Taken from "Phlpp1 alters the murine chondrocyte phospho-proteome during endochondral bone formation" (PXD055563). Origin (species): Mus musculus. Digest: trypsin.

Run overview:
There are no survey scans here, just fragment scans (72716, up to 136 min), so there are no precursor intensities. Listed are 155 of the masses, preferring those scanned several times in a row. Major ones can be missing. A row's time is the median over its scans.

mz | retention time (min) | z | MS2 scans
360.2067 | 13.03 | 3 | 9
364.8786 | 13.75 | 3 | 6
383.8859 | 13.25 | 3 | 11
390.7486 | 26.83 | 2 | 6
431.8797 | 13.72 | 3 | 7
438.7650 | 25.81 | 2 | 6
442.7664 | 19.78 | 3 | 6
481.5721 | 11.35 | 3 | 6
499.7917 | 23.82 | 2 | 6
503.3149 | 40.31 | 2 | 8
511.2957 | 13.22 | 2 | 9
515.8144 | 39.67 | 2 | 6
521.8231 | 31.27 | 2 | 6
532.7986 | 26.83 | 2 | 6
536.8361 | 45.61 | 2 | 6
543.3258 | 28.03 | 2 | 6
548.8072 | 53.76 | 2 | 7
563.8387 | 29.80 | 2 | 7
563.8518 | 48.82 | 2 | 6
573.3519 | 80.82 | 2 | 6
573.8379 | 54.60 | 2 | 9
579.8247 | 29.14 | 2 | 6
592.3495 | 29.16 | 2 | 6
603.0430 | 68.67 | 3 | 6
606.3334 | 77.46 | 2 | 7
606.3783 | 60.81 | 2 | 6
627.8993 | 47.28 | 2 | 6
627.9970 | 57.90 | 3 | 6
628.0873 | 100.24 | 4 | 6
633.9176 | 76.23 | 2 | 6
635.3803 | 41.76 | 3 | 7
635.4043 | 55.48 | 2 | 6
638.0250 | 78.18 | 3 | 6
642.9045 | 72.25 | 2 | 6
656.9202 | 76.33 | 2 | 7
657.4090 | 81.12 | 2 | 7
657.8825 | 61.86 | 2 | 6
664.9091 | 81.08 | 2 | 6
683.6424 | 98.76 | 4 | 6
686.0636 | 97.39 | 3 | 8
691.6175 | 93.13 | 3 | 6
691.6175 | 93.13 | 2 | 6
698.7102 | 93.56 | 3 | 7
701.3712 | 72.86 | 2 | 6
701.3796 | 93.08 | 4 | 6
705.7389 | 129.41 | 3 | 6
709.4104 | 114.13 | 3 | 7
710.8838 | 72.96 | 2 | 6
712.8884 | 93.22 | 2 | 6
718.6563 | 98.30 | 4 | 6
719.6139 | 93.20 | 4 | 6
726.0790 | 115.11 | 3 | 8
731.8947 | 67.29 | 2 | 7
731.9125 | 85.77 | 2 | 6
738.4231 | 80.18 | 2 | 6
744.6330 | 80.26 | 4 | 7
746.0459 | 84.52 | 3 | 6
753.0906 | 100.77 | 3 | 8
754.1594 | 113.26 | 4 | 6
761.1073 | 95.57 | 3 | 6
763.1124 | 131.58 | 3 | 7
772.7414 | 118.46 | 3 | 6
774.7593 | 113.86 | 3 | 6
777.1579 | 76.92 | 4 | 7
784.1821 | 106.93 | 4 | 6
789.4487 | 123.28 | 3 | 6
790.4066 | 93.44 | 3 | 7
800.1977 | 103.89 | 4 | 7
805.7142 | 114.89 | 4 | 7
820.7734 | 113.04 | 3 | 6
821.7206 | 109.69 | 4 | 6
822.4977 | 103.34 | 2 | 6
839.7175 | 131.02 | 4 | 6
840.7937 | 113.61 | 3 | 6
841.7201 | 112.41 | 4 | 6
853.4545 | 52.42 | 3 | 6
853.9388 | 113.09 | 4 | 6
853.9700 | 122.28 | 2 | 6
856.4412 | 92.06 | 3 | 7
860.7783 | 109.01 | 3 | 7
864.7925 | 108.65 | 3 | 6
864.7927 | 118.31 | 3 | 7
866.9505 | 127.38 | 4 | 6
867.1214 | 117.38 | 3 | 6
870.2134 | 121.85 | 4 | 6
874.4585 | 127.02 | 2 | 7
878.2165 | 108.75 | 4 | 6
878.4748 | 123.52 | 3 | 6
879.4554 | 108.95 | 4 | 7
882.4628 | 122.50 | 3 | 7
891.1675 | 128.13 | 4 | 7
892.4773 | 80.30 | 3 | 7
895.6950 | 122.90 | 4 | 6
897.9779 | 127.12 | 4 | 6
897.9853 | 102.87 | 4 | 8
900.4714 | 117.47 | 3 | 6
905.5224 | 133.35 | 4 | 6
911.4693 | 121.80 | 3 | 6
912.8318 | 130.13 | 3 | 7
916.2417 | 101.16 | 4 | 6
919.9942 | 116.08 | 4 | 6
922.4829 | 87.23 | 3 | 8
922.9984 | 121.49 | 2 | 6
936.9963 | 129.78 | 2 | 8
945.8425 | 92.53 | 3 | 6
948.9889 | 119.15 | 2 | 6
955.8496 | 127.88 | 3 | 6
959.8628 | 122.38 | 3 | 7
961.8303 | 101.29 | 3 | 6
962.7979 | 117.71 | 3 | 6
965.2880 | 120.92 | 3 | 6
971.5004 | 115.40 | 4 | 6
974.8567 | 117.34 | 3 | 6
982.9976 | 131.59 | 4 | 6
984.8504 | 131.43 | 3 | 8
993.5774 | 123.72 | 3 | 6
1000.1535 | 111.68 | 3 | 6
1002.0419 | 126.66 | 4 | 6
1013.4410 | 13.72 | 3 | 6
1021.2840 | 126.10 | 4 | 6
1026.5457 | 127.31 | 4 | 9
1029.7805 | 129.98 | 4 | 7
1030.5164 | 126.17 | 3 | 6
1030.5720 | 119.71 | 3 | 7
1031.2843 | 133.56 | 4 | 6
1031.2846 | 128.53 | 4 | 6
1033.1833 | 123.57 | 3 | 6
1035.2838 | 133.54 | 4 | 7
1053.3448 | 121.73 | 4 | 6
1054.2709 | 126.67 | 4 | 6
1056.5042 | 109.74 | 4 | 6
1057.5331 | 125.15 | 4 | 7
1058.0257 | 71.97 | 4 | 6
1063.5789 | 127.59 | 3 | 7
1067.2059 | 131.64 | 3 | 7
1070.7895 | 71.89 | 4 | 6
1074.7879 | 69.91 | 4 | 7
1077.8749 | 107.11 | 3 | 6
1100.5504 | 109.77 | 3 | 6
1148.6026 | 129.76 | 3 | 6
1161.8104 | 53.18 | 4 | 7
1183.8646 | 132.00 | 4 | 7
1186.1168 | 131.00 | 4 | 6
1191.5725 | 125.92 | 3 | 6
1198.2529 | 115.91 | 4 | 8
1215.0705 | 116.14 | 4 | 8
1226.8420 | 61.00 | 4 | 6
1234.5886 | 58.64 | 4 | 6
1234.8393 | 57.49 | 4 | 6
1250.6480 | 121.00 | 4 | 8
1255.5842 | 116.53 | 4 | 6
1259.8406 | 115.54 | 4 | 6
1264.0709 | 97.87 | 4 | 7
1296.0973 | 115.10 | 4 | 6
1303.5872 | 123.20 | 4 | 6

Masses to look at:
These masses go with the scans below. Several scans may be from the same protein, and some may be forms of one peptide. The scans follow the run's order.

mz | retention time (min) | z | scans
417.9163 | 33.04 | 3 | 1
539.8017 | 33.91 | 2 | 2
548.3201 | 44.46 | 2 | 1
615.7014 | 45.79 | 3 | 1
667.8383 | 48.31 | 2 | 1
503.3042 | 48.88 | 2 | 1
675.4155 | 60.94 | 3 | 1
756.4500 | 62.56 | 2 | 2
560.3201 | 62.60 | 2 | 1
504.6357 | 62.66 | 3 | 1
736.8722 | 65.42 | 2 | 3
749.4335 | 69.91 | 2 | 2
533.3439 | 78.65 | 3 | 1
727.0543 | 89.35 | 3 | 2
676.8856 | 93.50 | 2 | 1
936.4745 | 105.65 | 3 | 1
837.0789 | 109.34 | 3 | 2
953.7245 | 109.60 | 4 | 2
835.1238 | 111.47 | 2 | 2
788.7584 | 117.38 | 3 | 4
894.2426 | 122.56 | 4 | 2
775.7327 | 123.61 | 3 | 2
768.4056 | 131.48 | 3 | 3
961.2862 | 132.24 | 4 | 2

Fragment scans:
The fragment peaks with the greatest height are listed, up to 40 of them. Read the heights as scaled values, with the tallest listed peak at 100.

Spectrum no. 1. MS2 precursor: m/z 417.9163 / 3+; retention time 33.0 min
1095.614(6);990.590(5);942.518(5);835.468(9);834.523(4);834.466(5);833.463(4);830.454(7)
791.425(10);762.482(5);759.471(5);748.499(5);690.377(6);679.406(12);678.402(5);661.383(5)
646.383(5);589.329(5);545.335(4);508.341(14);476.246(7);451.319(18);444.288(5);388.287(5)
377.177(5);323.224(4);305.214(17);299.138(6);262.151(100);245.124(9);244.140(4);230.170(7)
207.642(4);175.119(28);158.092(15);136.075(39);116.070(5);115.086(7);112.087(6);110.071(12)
Ion assignments: 112.087 Imm-R-NH3, 158.092 y1-NH3+, 175.119 y1+, 244.140 y2-H2O+, 245.124 y2-NH3+, 262.151 y2+, 305.214 whole tag, 377.177 y3+, 476.246 y4+, 545.335 b2-NH3+, 589.329 y5+, 646.383 b3-NH3+, 690.377 y6+, 759.471 b4-NH3+, 791.425 y7+, 990.590 b6+
Interpretation: [TMTpro]-RTTLVDSR, probability 99%

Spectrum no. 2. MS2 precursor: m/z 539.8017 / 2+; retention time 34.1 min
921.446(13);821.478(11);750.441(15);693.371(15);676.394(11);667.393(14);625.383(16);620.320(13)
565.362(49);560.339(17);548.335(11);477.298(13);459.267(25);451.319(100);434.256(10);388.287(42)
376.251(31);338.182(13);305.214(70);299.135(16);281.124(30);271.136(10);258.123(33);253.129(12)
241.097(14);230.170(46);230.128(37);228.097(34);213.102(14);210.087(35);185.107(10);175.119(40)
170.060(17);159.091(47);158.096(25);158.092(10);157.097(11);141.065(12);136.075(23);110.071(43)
Ion assignments: 159.091 Imm-W, 230.128 a2+, 258.123 b2+, 305.214 whole tag, 451.319 y1+, 548.335 y2-NH3+, 565.362 y2+, 676.394 y3-NH3+, 750.441 y4+, 821.478 y5+
Interpretation: WAAGQNK[TMTpro], probability 98%

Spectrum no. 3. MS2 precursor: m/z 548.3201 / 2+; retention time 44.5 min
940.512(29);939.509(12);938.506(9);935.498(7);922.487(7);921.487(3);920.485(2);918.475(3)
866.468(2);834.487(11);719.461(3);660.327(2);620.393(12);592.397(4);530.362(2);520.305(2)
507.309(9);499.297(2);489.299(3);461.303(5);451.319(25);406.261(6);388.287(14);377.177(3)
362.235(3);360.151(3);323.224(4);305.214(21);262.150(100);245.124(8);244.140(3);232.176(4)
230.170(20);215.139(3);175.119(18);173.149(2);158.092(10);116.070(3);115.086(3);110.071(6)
Relative to scan 1, the neutral mass is about 156.10 Da lighter. Recurring here: scan 1's y1+, y2+ and y3+. Shifted by that mass: that scan's b6+ to 834.487 (b5+ here).
Ion assignments: 158.092 y1-NH3+, 175.119 y1+, 215.139 int. TL, 244.140 y2-H2O+, 245.124 y2-NH3+, 262.150 y2+, 305.214 whole tag, 360.151 y3-NH3+, 377.177 y3+, 406.261 b1+, 489.299 b2-H2O+, 507.309 b2+, 592.397 a3+, 620.393 b3+, 719.461 b4+, 834.487 b5+
Interpretation: [TMTpro]-TTLVDSR, probability 99%

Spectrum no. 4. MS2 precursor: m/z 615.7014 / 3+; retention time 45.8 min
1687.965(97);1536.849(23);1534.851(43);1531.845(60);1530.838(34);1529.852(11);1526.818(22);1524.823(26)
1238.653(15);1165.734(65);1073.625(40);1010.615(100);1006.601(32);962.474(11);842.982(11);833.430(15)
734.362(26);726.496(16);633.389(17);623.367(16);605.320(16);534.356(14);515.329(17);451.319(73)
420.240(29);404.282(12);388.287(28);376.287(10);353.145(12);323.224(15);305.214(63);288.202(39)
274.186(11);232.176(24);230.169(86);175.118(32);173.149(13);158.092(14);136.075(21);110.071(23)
Ion assignments: 305.214 whole tag, 420.240 b1+, 451.319 y1+, 605.320 b3+, 734.362 b4+, 833.430 b5+, 962.474 b6+
Interpretation: [TMTpro]-DANEVEK[TMTpro]K[TMTpro], probability 90%

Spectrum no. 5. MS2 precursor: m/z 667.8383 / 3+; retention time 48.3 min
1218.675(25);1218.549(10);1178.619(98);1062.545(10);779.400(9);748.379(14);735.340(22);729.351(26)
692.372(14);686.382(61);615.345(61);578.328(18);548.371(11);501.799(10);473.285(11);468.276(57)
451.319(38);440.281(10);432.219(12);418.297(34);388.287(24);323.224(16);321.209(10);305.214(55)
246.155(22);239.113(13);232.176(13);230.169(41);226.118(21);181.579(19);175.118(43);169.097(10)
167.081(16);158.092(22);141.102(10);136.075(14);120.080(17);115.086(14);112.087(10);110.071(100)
Ion assignments: no assignments
Interpretation: none found

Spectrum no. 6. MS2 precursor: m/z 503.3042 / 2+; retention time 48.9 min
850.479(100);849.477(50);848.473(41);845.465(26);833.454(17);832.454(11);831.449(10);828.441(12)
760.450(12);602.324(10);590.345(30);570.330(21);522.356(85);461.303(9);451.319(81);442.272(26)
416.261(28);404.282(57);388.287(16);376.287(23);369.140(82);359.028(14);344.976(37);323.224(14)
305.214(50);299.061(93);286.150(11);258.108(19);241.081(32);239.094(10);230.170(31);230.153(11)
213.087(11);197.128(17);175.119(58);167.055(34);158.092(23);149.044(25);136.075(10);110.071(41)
Ion assignments: 158.092 y1-NH3+, 175.119 y1+, 286.150 y3-NH3+, 305.214 whole tag, 376.287 a1+, 404.282 b1+, 416.261 y4+, 461.303 b2+, 590.345 b3+, 602.324 y6+, 760.450 b5+
Interpretation: [TMTpro]-VGELGAR, probability 95%

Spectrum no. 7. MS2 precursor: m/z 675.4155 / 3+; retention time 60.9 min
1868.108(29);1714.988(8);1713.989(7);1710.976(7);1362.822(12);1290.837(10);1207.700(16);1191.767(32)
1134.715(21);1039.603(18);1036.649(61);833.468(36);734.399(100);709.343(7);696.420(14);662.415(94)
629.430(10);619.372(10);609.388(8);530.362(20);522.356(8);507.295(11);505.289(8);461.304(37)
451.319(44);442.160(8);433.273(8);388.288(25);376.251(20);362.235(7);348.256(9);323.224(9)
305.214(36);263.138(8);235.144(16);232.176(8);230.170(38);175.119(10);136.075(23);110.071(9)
Ion assignments: 305.214 whole tag, 348.256 a1+, 376.251 b1+, 433.273 b2+, 451.319 y1+, 530.362 int. PK[TMTpro], 619.372 b4+, 629.430 int. VPK[TMTpro], 662.415 y3+, 734.399 b5+, 833.468 b6+, 1191.767 y5+, 1290.837 y6+, 1362.822 b8+
Interpretation: [TMTpro]-AGSVDVPK[TMTpro]PNK[TMTpro], probability 99%

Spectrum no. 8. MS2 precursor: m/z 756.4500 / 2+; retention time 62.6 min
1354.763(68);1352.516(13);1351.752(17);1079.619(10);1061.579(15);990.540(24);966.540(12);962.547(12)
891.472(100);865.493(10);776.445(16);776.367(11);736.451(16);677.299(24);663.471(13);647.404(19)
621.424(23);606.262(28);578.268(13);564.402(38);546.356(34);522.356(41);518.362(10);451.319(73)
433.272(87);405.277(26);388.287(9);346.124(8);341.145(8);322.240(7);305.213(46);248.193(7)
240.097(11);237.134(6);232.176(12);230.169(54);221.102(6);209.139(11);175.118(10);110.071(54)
Ion assignments: 305.213 whole tag, 346.124 int. TED, 405.277 a1+, 433.272 b1+, 451.319 y1+, 518.362 a2+, 522.356 y2+, 546.356 b2+, 621.424 y3+, 647.404 b3+, 736.451 y4+, 776.445 b4+, 865.493 y5+, 891.472 b5+, 962.547 a6+, 966.540 y6+, 990.540 b6+, 1061.579 b7+, 1079.619 y7+
Interpretation: [TMTpro]-QLTEDVAK[TMTpro], probability 99%

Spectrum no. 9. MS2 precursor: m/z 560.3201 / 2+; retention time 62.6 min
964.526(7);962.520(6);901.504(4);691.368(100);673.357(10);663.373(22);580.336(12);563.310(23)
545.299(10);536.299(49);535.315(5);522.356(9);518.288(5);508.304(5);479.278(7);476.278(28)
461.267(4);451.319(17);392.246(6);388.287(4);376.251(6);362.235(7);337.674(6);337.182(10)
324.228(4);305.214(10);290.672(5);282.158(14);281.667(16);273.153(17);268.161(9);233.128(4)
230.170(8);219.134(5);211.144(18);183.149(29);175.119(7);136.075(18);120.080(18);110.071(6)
Ion assignments: 219.134 y2+, 305.214 whole tag, 324.228 int. PLL, 362.235 b1+, 476.278 b2+, 535.315 a3+, 545.299 b3-H2O+, 563.310 b3+, 663.373 a4+, 673.357 b4-H2O+, 691.368 b4+, 901.504 b6+
Interpretation: [TMTpro]-GNSQPLLS, probability 95%

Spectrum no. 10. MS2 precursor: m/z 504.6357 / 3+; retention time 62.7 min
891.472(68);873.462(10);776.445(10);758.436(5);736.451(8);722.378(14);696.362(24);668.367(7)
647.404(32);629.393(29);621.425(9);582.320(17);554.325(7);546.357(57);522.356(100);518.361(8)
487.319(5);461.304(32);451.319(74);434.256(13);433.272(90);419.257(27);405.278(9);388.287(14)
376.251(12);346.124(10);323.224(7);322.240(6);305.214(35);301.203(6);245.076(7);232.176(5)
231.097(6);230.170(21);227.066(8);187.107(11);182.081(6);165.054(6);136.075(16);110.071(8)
The same neutral mass as scan 8, in a different charge state and at about the same time. Recurring here: that scan's b2+, b3+, b4+, b5+, y1+, y2+, y3+ and y4+.
Ion assignments: 227.066 int. ED-H2O, 231.097 int. TE, 245.076 int. ED, 305.214 whole tag, 346.124 int. TED, 405.278 a1+, 433.272 b1+, 451.319 y1+, 518.361 a2+, 522.356 y2+, 546.357 b2+, 621.425 y3+, 629.393 b3-H2O+, 647.404 b3+, 736.451 y4+, 758.436 b4-H2O+, 776.445 b4+, 873.462 b5-H2O+, 891.472 b5+
Interpretation: [TMTpro]-QLTEDVAK[TMTpro], probability 99%

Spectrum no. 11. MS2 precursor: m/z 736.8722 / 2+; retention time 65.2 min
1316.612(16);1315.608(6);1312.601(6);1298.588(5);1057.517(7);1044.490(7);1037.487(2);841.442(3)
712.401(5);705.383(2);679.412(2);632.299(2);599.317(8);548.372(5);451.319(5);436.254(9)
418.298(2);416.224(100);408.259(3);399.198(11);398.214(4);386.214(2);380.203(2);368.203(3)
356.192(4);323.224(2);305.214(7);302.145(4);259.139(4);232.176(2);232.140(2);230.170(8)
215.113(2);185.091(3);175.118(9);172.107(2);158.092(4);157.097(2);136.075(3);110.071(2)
Ion assignments: 136.075 Imm-Y, 157.097 int. PS-CO, 158.092 y1-NH3+, 175.118 y1+, 185.091 int. PS, 215.113 y2-NH3+, 232.140 y2+, 302.145 y3-NH3+, 305.214 whole tag, 398.214 y4-H2O+, 399.198 y4-NH3+, 408.259 a1+, 416.224 y4+, 436.254 b1+, 599.317 b2+, 632.299 y6+, 712.401 b3+, 841.442 b4+, 1037.487 y9+, 1057.517 b6+
Interpretation: [TMTpro]-MYLETDPSGR, probability 99%

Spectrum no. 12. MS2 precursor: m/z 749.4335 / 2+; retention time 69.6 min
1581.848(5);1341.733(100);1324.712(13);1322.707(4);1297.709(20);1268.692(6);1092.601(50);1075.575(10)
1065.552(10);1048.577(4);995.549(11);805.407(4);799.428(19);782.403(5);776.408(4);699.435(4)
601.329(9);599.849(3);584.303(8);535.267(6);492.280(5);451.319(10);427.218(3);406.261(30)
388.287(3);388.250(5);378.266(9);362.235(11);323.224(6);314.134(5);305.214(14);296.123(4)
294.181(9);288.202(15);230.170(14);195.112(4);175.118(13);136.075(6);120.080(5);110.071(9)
Ion assignments: 175.118 y1+, 288.202 y2+, 294.181 int. PPV, 296.123 int. PSE-H2O, 305.214 whole tag, 314.134 int. PSE, 378.266 a1+, 406.261 b1+, 427.218 int. PSEI, 492.280 int. PPVPT, 584.303 y5-NH3+, 601.329 y5+, 699.435 b4+, 782.403 y7-NH3+, 799.428 y7+, 995.549 y9+, 1075.575 y10-NH3+, 1092.601 y10+
Interpretation: [TMTpro]-TPPVPTPSEIR, probability 99%

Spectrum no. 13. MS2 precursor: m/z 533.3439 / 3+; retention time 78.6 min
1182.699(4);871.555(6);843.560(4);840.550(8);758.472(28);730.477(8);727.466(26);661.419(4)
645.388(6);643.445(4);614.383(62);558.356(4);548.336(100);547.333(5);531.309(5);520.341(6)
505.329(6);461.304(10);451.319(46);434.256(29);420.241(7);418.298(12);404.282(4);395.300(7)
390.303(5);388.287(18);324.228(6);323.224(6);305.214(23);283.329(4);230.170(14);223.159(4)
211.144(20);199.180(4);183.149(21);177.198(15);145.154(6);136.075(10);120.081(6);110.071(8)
Ion assignments: 136.075 Imm-Y, 183.149 int. PL-CO, 211.144 int. PL, 305.214 whole tag, 324.228 int. PLI, 451.319 y1+, 520.341 a2+, 531.309 b2-NH3+, 548.336 b2+, 614.383 y2+, 643.445 int. K[TMTpro]PL, 645.388 b3+, 727.466 y3+, 730.477 a4+, 758.472 b4+, 840.550 y4+, 843.560 a5+, 871.555 b5+
Interpretation: DK[TMTpro]PLIIYK[TMTpro], probability 99%

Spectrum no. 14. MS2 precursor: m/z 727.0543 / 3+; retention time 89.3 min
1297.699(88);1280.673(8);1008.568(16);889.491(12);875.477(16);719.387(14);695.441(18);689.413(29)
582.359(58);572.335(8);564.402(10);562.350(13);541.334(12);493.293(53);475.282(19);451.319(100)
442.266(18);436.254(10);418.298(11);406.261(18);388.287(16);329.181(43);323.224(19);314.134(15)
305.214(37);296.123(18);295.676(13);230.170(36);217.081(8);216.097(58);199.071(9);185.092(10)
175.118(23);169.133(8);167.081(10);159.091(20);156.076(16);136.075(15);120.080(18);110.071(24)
Ion assignments: 199.071 b2-NH3+, 216.097 b2+, 296.123 int. SEP-H2O, 305.214 whole tag, 314.134 int. SEP, 329.181 b3+, 442.266 b4+, 451.319 y1+, 541.334 b5+, 582.359 y2+, 695.441 y3+, 1008.568 y6+
Interpretation: SQLIVVEEGSEPSELMK[TMTpro], probability 99%

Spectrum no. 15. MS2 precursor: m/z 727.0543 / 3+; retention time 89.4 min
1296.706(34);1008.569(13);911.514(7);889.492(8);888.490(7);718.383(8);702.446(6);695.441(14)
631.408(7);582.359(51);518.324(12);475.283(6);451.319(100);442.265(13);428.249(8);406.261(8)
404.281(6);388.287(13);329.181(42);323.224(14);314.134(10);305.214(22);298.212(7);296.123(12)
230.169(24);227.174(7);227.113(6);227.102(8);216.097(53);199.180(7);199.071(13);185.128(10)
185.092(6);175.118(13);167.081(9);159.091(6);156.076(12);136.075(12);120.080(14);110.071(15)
The same precursor as scan 14 and at about the same time. Recurring here: that scan's b2+, b3+, b4+, y1+, y2+, y3+ and y6+.
Ion assignments: 167.081 int. PS-H2O, 185.092 int. PS, 199.071 b2-NH3+, 199.180 int. LI-CO, 216.097 b2+, 227.102 int. EP, 227.174 int. LI, 296.123 int. SEP-H2O, 305.214 whole tag, 314.134 int. SEP, 329.181 b3+, 442.265 b4+, 451.319 y1+, 582.359 y2+, 695.441 y3+, 911.514 y5+, 1008.569 y6+
Interpretation: SQLIVVEEGSEPSELMK[TMTpro], probability 99%

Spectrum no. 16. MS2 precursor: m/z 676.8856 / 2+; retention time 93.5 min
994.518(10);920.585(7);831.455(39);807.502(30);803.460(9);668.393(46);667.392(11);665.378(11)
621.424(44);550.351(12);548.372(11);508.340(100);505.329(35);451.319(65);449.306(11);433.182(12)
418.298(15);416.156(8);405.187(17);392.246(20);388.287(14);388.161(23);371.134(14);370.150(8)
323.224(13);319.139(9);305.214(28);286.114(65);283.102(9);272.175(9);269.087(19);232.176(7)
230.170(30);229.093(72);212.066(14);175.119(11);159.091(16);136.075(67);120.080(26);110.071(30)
Ion assignments: 120.080 Imm-F, 159.091 Imm-W, 212.066 b2-NH3+, 229.093 b2+, 269.087 b3-NH3+, 286.114 b3+, 305.214 whole tag, 319.139 int. NGF, 405.187 a4+, 416.156 b4-NH3+, 433.182 b4+, 451.319 y1+, 508.340 y2+, 621.424 y3+, 807.502 y4+, 920.585 y5+
Interpretation: NNGFIWIGK[TMTpro], probability 99%

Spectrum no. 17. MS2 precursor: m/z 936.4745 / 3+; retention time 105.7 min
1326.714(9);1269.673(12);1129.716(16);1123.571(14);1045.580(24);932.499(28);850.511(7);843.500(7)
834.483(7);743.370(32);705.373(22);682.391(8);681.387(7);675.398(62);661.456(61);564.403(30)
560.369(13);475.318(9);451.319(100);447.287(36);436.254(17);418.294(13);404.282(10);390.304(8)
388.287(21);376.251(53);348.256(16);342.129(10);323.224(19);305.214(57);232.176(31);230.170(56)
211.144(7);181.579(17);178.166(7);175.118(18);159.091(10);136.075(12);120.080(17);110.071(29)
Ion assignments: 136.075 Imm-Y, 305.214 whole tag, 342.129 int. PED, 436.254 b1+, 451.319 y1+, 564.403 y2+, 743.370 b4+
Interpretation: [TMTpro]-MYGSPEDGSIDEANLSC[Carbamidomethyl]ILK[TMTpro], probability 60%; something else, probability 40%

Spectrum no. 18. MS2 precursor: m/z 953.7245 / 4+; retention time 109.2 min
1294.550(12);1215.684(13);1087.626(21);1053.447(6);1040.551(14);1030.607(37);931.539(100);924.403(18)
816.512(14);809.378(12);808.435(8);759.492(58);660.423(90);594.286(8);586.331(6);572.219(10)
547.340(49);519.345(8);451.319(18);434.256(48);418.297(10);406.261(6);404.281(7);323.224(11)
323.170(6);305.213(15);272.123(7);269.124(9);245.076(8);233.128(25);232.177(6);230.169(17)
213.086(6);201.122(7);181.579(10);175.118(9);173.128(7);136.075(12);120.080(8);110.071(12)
Ion assignments: 120.080 Imm-F, 136.075 Imm-Y, 175.118 y1+, 305.213 whole tag, 406.261 a1+, 434.256 b1+, 586.331 y5+, 594.286 b2+, 809.378 b4+, 924.403 b5+, 1040.551 y16-H2O++, 1053.447 b6+, 1294.550 b9-H2O+
Interpretation: [TMTpro]-EC[Carbamidomethyl]SQDESTAAAIFTVQMDDYLGGK[TMTpro]PVQSR, probability 90%

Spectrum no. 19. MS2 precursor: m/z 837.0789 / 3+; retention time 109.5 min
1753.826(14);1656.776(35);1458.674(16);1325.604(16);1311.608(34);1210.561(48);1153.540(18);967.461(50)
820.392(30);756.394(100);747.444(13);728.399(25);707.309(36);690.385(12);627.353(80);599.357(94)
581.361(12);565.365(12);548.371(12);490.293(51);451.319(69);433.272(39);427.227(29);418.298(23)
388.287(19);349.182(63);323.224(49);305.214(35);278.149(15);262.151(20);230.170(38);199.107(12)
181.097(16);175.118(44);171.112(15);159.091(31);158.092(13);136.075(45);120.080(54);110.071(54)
Ion assignments: 110.071 Imm-H, 120.080 Imm-F, 158.092 y1-NH3+, 159.091 Imm-W, 171.112 int. LG, 175.118 y1+, 181.097 int. PT-H2O, 199.107 int. PT, 262.151 y2+, 305.214 whole tag, 349.182 y3+, 427.227 b5++, 433.272 b1+, 490.293 b2+, 599.357 a3+, 627.353 b3+, 707.309 y6+, 728.399 a4+, 756.394 b4+, 820.392 y7+, 967.461 y8+, 1153.540 y9+, 1210.561 y10+, 1311.608 y11+, 1458.674 y12+, 1656.776 y14+, 1753.826 y15+
Interpretation: [TMTpro]-QGHEPPTFTGWFLGWDSSR, probability 99%

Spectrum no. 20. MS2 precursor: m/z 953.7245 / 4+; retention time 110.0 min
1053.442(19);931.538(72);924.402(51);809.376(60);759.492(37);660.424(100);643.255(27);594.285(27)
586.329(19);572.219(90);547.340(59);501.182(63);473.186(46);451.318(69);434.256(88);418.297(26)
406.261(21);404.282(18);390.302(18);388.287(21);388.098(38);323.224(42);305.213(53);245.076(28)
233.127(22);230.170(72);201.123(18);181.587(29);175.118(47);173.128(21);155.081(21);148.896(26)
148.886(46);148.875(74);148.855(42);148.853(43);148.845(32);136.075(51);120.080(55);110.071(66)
Same precursor as scan 18. Shared peaks include that scan's b1+, b2+, b4+, b5+, b6+, y1+ and y5+.
Ion assignments: 120.080 Imm-F, 136.075 Imm-Y, 175.118 y1+, 305.213 whole tag, 406.261 a1+, 434.256 b1+, 586.329 y5+, 594.285 b2+, 809.376 b4+, 924.402 b5+, 1053.442 b6+
Interpretation: [TMTpro]-EC[Carbamidomethyl]SQDESTAAAIFTVQMDDYLGGK[TMTpro]PVQSR, probability 90%

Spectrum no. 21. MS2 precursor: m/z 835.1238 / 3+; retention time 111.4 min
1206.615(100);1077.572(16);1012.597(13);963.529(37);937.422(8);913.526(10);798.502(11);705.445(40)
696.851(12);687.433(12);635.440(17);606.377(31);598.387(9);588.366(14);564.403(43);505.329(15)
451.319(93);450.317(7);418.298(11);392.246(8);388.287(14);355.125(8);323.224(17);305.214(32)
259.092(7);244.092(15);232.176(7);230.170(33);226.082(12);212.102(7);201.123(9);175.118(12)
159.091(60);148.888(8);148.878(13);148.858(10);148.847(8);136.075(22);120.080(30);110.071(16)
Ion assignments: 136.075 Imm-Y, 159.091 Imm-W, 201.123 int. TV, 226.082 int. EN-H2O, 244.092 int. EN, 259.092 int. EE, 305.214 whole tag, 392.246 b1+, 451.319 y1+, 505.329 b2+, 564.403 y2+, 588.366 b3-H2O+, 606.377 b3+, 635.440 y3+, 687.433 b4-H2O+, 705.445 b4+, 798.502 y4+, 913.526 y5+, 963.529 b6+, 1012.597 y6+, 1077.572 b7+, 1206.615 b8+
Interpretation: [TMTpro]-SITVEENEWVVDYALK[TMTpro], probability 99%

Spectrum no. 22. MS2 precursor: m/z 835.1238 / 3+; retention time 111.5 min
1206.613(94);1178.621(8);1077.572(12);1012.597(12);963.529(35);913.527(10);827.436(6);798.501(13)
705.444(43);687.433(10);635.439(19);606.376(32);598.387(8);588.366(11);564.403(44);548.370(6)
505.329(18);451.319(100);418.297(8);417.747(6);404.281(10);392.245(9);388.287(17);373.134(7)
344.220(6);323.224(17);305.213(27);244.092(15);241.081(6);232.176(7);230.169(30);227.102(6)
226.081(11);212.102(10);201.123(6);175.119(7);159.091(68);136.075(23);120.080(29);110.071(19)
Same precursor as scan 21 and at about the same time. Recurring here: that scan's b7+, b8+, y1+, y2+, y3+, y4+, y5+ and y6+.
Ion assignments: 136.075 Imm-Y, 159.091 Imm-W, 201.123 int. TV, 226.081 int. EN-H2O, 244.092 int. EN, 305.213 whole tag, 373.134 int. EEN, 392.245 b1+, 451.319 y1+, 505.329 b2+, 564.403 y2+, 588.366 b3-H2O+, 606.376 b3+, 635.439 y3+, 687.433 b4-H2O+, 705.444 b4+, 798.501 y4+, 913.527 y5+, 963.529 b6+, 1012.597 y6+, 1077.572 b7+, 1178.621 a8+, 1206.613 b8+
Interpretation: [TMTpro]-SITVEENEWVVDYALK[TMTpro], probability 99%

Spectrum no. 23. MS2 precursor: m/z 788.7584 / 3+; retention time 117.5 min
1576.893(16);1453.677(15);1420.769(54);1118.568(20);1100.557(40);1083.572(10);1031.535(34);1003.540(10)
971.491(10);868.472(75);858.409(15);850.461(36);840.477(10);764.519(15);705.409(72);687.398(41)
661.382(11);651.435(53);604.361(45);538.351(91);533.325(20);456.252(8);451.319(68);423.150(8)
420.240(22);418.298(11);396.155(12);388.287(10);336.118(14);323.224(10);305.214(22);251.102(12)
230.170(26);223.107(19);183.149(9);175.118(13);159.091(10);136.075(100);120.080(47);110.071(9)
Ion assignments: 120.080 Imm-F, 136.075 Imm-Y, 223.107 int. YS-CO, 251.102 int. YS, 305.214 whole tag, 336.118 int. YGD, 420.240 b1+, 423.150 int. SYGD, 451.319 y1+, 533.325 b2+, 538.351 y2+, 604.361 b3+, 651.435 y3+, 687.398 b4-H2O+, 705.409 b4+, 764.519 y4+, 840.477 a5+, 850.461 b5-H2O+, 868.472 b5+, 1003.540 a6+, 1031.535 b6+, 1100.557 b7-H2O+, 1118.568 b7+, 1453.677 b10+
Interpretation: [TMTpro]-DLATYYSYGDFLLSK[TMTpro], probability 99%

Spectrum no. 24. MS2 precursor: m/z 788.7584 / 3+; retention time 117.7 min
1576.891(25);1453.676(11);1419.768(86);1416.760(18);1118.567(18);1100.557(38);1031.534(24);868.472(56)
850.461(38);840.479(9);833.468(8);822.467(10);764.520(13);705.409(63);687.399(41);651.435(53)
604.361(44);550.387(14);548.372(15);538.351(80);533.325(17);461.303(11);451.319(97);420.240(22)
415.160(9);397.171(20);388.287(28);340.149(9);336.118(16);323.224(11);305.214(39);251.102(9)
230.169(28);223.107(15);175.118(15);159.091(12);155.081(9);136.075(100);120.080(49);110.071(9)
The same precursor as scan 23 and at about the same time. Recurring here: scan 23's b5+, b6+, b7+, b10+, y1+, y2+, y3+ and y4+.
Ion assignments: 120.080 Imm-F, 136.075 Imm-Y, 223.107 int. YS-CO, 251.102 int. YS, 305.214 whole tag, 336.118 int. YGD, 420.240 b1+, 451.319 y1+, 533.325 b2+, 538.351 y2+, 604.361 b3+, 651.435 y3+, 687.399 b4-H2O+, 705.409 b4+, 764.520 y4+, 840.479 a5+, 850.461 b5-H2O+, 868.472 b5+, 1031.534 b6+, 1100.557 b7-H2O+, 1118.567 b7+, 1453.676 b10+
Interpretation: [TMTpro]-DLATYYSYGDFLLSK[TMTpro], probability 99%

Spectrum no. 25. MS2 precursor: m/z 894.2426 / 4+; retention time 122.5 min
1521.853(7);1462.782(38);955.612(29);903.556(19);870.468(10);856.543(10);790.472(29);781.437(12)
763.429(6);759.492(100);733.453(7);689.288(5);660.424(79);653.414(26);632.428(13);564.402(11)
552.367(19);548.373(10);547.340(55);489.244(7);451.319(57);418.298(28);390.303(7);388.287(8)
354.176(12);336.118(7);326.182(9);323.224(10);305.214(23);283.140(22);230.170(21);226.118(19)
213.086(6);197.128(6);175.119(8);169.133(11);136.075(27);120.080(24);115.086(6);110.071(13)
Ion assignments: 110.071 Imm-H, 120.080 Imm-F, 136.075 Imm-Y, 169.133 int. VP-CO, 197.128 int. VP, 226.118 int. PQ, 283.140 int. PQG, 305.214 whole tag, 336.118 int. YGD, 354.176 int. PQGA, 390.303 a1+, 418.298 b1+, 451.319 y1+, 547.340 b2+, 552.367 y2+, 632.428 a3+, 653.414 y3+, 660.424 b3+, 759.492 b4+, 790.472 y4+, 856.543 b5+, 903.556 y5+, 955.612 b6+, 1521.853 y11+
Interpretation: [TMTpro]-LELVPVPQGAYGDFYVGDAYLVLHTTK[TMTpro], probability 90%

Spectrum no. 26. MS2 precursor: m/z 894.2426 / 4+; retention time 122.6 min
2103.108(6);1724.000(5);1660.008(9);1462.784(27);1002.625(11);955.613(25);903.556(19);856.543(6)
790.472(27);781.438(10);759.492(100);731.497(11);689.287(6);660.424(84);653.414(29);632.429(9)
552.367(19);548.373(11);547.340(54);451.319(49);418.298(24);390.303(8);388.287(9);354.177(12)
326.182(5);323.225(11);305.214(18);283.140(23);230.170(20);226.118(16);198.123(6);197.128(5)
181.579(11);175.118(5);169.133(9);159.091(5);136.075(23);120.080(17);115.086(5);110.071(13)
Same precursor as scan 25 and at about the same time. The peaks in common include scan 25's b4+, b5+, b6+, y1+, y2+, y3+, y4+ and y5+.
Ion assignments: 110.071 Imm-H, 120.080 Imm-F, 136.075 Imm-Y, 169.133 int. VP-CO, 197.128 int. VP, 198.123 int. PQ-CO, 226.118 int. PQ, 283.140 int. PQG, 305.214 whole tag, 354.177 int. PQGA, 390.303 a1+, 418.298 b1+, 451.319 y1+, 547.340 b2+, 552.367 y2+, 632.429 a3+, 653.414 y3+, 660.424 b3+, 731.497 a4+, 759.492 b4+, 790.472 y4+, 856.543 b5+, 903.556 y5+, 955.613 b6+, 1002.625 y6+, 2103.108 y16+
Interpretation: [TMTpro]-LELVPVPQGAYGDFYVGDAYLVLHTTK[TMTpro], probability 99%

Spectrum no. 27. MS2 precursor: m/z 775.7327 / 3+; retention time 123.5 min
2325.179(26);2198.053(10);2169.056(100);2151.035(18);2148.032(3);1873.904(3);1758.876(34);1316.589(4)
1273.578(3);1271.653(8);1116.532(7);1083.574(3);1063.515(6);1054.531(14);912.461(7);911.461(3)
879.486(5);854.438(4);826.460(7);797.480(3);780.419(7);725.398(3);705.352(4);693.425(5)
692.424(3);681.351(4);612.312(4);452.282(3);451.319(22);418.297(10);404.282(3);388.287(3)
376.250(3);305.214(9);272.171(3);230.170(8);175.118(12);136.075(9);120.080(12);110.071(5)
Ion assignments: 120.080 Imm-F, 136.075 Imm-Y, 175.118 y1+, 305.214 whole tag, 452.282 b1+, 681.351 b4+, 780.419 b5+, 879.486 b6+, 1054.531 y10+, 1271.653 b10+, 1316.589 y13-NH3+, 1758.876 y18+, 1873.904 y19+, 2325.179 precursor+
Interpretation: [TMTpro]-FDGGVVIAADMLGSYGSLAR with a sodium ion in place of a proton (+21.982 Da) (unlocalised), probability 40%; something else, probability 60%

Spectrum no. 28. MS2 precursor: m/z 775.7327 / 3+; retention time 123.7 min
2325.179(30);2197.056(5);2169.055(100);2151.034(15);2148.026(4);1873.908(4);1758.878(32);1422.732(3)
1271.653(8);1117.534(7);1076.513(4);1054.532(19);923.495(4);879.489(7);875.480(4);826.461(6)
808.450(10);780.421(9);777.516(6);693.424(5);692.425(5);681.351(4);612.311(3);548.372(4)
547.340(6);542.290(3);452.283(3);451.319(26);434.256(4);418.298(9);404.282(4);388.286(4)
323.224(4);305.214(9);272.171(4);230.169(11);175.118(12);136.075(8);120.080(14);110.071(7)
Ion assignments: 120.080 Imm-F, 136.075 Imm-Y, 175.118 y1+, 305.214 whole tag, 452.283 b1+, 681.351 b4+, 780.421 b5+, 879.489 b6+, 923.495 y9+, 1054.532 y10+, 1271.653 b10+, 1758.878 y18+, 1873.908 y19+, 2325.179 precursor+
Interpretation: [TMTpro]-FDGGVVIAADMLGSYGSLAR + a sodium ion in place of a proton (+21.982 Da) (site open), probability 40%; something else, probability 60%

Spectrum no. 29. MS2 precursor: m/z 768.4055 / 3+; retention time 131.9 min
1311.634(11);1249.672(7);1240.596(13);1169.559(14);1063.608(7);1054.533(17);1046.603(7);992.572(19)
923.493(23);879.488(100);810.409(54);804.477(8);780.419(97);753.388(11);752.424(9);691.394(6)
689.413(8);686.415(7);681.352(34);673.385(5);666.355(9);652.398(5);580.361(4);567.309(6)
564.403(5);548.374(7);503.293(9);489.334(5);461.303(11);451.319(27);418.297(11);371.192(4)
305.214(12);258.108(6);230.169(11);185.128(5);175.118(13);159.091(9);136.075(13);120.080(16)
Ion assignments: 120.080 Imm-F, 136.075 Imm-Y, 175.118 y1+, 185.128 int. IA, 258.108 int. AAD, 305.214 whole tag, 371.192 int. IAAD, 503.293 y5+, 567.309 b2+, 666.355 y6+, 681.352 b4+, 752.424 a5+, 753.388 y7+, 780.419 b5+, 810.409 y8+, 879.488 b6+, 923.493 y9+, 992.572 b7+, 1054.533 y10+, 1063.608 b8+, 1169.559 y11+, 1240.596 y12+, 1249.672 b10+, 1311.634 y13+
Interpretation: [TMTpro]-FDGGVVIAADMLGSYGSLAR, probability 99%

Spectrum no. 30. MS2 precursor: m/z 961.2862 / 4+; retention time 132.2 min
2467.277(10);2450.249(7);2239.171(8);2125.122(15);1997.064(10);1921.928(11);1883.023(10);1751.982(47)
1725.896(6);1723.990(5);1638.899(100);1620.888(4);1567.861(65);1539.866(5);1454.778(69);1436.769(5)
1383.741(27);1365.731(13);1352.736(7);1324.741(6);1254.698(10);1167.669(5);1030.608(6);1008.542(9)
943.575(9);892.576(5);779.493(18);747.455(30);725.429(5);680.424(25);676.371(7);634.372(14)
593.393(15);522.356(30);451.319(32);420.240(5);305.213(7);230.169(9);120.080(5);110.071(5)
Ion assignments: 110.071 Imm-H, 305.213 whole tag, 420.240 b1+, 451.319 y1+, 522.356 y2+, 593.393 y3+, 634.372 b3+, 680.424 y4+, 747.455 b4+, 779.493 y5+, 892.576 y6+, 943.575 b6+, 1030.608 b7+, 1167.669 b8+, 1254.698 b9+, 1365.731 b10-H2O+, 1383.741 b10+, 1436.769 b11-H2O+, 1454.778 b11+, 1539.866 a12+, 1567.861 b12+, 1620.888 b13-H2O+, 1638.899 b13+, 1723.990 a14+, 1751.982 b14+, 1883.023 b15+, 1997.064 b16+, 2125.122 b17+, 2239.171 b18+, 2450.249 b20-NH3+, 2467.277 b20+
Interpretation: [TMTpro]-DTLLPVSHSEALALMNQNLDLLEGAIVSAAK[TMTpro], probability 99%

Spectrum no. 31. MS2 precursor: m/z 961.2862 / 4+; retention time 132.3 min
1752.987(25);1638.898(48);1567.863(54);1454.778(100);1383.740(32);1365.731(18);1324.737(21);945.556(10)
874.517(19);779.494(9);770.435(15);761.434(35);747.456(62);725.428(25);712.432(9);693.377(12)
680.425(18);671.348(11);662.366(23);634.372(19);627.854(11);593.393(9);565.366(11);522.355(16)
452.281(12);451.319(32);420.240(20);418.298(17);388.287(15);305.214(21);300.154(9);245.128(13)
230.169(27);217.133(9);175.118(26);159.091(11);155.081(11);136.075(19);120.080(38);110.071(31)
The same precursor as scan 30 and at about the same time. Recurring here: scan 30's b11+, b12+, b13+, y1+, y2+, y3+, y4+ and y5+.
Ion assignments: 110.071 Imm-H, 300.154 int. LEG, 305.214 whole tag, 420.240 b1+, 451.319 y1+, 522.355 y2+, 593.393 y3+, 627.854 b9++, 634.372 b3+, 680.425 y4+, 747.456 b4+, 779.494 y5+, 1365.731 b10-H2O+, 1383.740 b10+, 1454.778 b11+, 1567.863 b12+, 1638.898 b13+
Interpretation: [TMTpro]-DTLLPVSHSEALALMNQNLDLLEGAIVSAAK[TMTpro], probability 90%

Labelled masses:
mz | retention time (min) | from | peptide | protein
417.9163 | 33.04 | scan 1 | [TMTpro]-RTTLVDSR | Seh1l
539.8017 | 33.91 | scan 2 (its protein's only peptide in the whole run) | WAAGQNK[TMTpro] | Edf1 (rests on one peptide)
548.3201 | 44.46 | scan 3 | [TMTpro]-TTLVDSR | Seh1l
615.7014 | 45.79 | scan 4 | [TMTpro]-DANEVEK[TMTpro]K[TMTpro] | Scin
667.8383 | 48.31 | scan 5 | no label | -
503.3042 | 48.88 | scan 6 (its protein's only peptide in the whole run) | [TMTpro]-VGELGAR | Stard3 (rests on one peptide)
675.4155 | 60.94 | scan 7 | [TMTpro]-AGSVDVPK[TMTpro]PNK[TMTpro] | Nop2
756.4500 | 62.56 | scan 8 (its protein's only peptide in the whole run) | [TMTpro]-QLTEDVAK[TMTpro] | Otud6b (rests on one peptide)
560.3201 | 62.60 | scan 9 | [TMTpro]-GNSQPLLS | Nop2
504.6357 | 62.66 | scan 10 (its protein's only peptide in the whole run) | [TMTpro]-QLTEDVAK[TMTpro] | Otud6b (rests on one peptide)
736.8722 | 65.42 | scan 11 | [TMTpro]-MYLETDPSGR | Scin
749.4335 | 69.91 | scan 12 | [TMTpro]-TPPVPTPSEIR | a variant or close relative of Nop2
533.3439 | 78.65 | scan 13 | DK[TMTpro]PLIIYK[TMTpro] | Scin
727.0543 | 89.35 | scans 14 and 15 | SQLIVVEEGSEPSELMK[TMTpro] | Scin
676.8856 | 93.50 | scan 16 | NNGFIWIGK[TMTpro] | Scin
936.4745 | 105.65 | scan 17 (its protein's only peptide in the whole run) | [TMTpro]-MYGSPEDGSIDEANLSC[Carbamidomethyl]ILK[TMTpro] (uncertain) | Lpcat1, if the peptide is right (rests on one peptide)
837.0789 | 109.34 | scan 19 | [TMTpro]-QGHEPPTFTGWFLGWDSSR | Scin
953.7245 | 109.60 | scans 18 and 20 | [TMTpro]-EC[Carbamidomethyl]SQDESTAAAIFTVQMDDYLGGK[TMTpro]PVQSR | Scin
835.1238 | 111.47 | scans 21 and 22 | [TMTpro]-SITVEENEWVVDYALK[TMTpro] | Nop2
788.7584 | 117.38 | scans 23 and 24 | [TMTpro]-DLATYYSYGDFLLSK[TMTpro] | Nop2
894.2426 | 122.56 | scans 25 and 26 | [TMTpro]-LELVPVPQGAYGDFYVGDAYLVLHTTK[TMTpro] | Scin
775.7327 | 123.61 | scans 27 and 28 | [TMTpro]-FDGGVVIAADMLGSYGSLAR with a sodium ion in place of a proton (+21.982 Da); the site is not settled (only a guess) | Psmb4, if the peptide is right
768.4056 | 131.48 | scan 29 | [TMTpro]-FDGGVVIAADMLGSYGSLAR | Psmb4
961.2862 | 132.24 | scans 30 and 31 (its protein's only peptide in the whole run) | [TMTpro]-DTLLPVSHSEALALMNQNLDLLEGAIVSAAK[TMTpro] | Vnn1 (rests on one peptide)

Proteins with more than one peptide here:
- Scans 1 and 3: 2 peptides of Nucleoporin SEH1 (Seh1l, Q8R2U0). These scans cover residues 106-113 of its 360 residues.
- Scans 4, 11, 13, 14, 15, 16, 18, 19, 20, 25 and 26: 8 peptides of Scinderin (Scin, Q60604). These scans cover residues 27-53, 69-97, 206-222, 488-495, 548-556, 661-668, 676-685 and 696-714 of its 715 residues.
- Scans 7, 9, 12, 21, 22, 23 and 24: 5 peptides of 28S rRNA (cytosine-C(5))-methyltransferase (Nop2, Q922K7) or of its close relatives.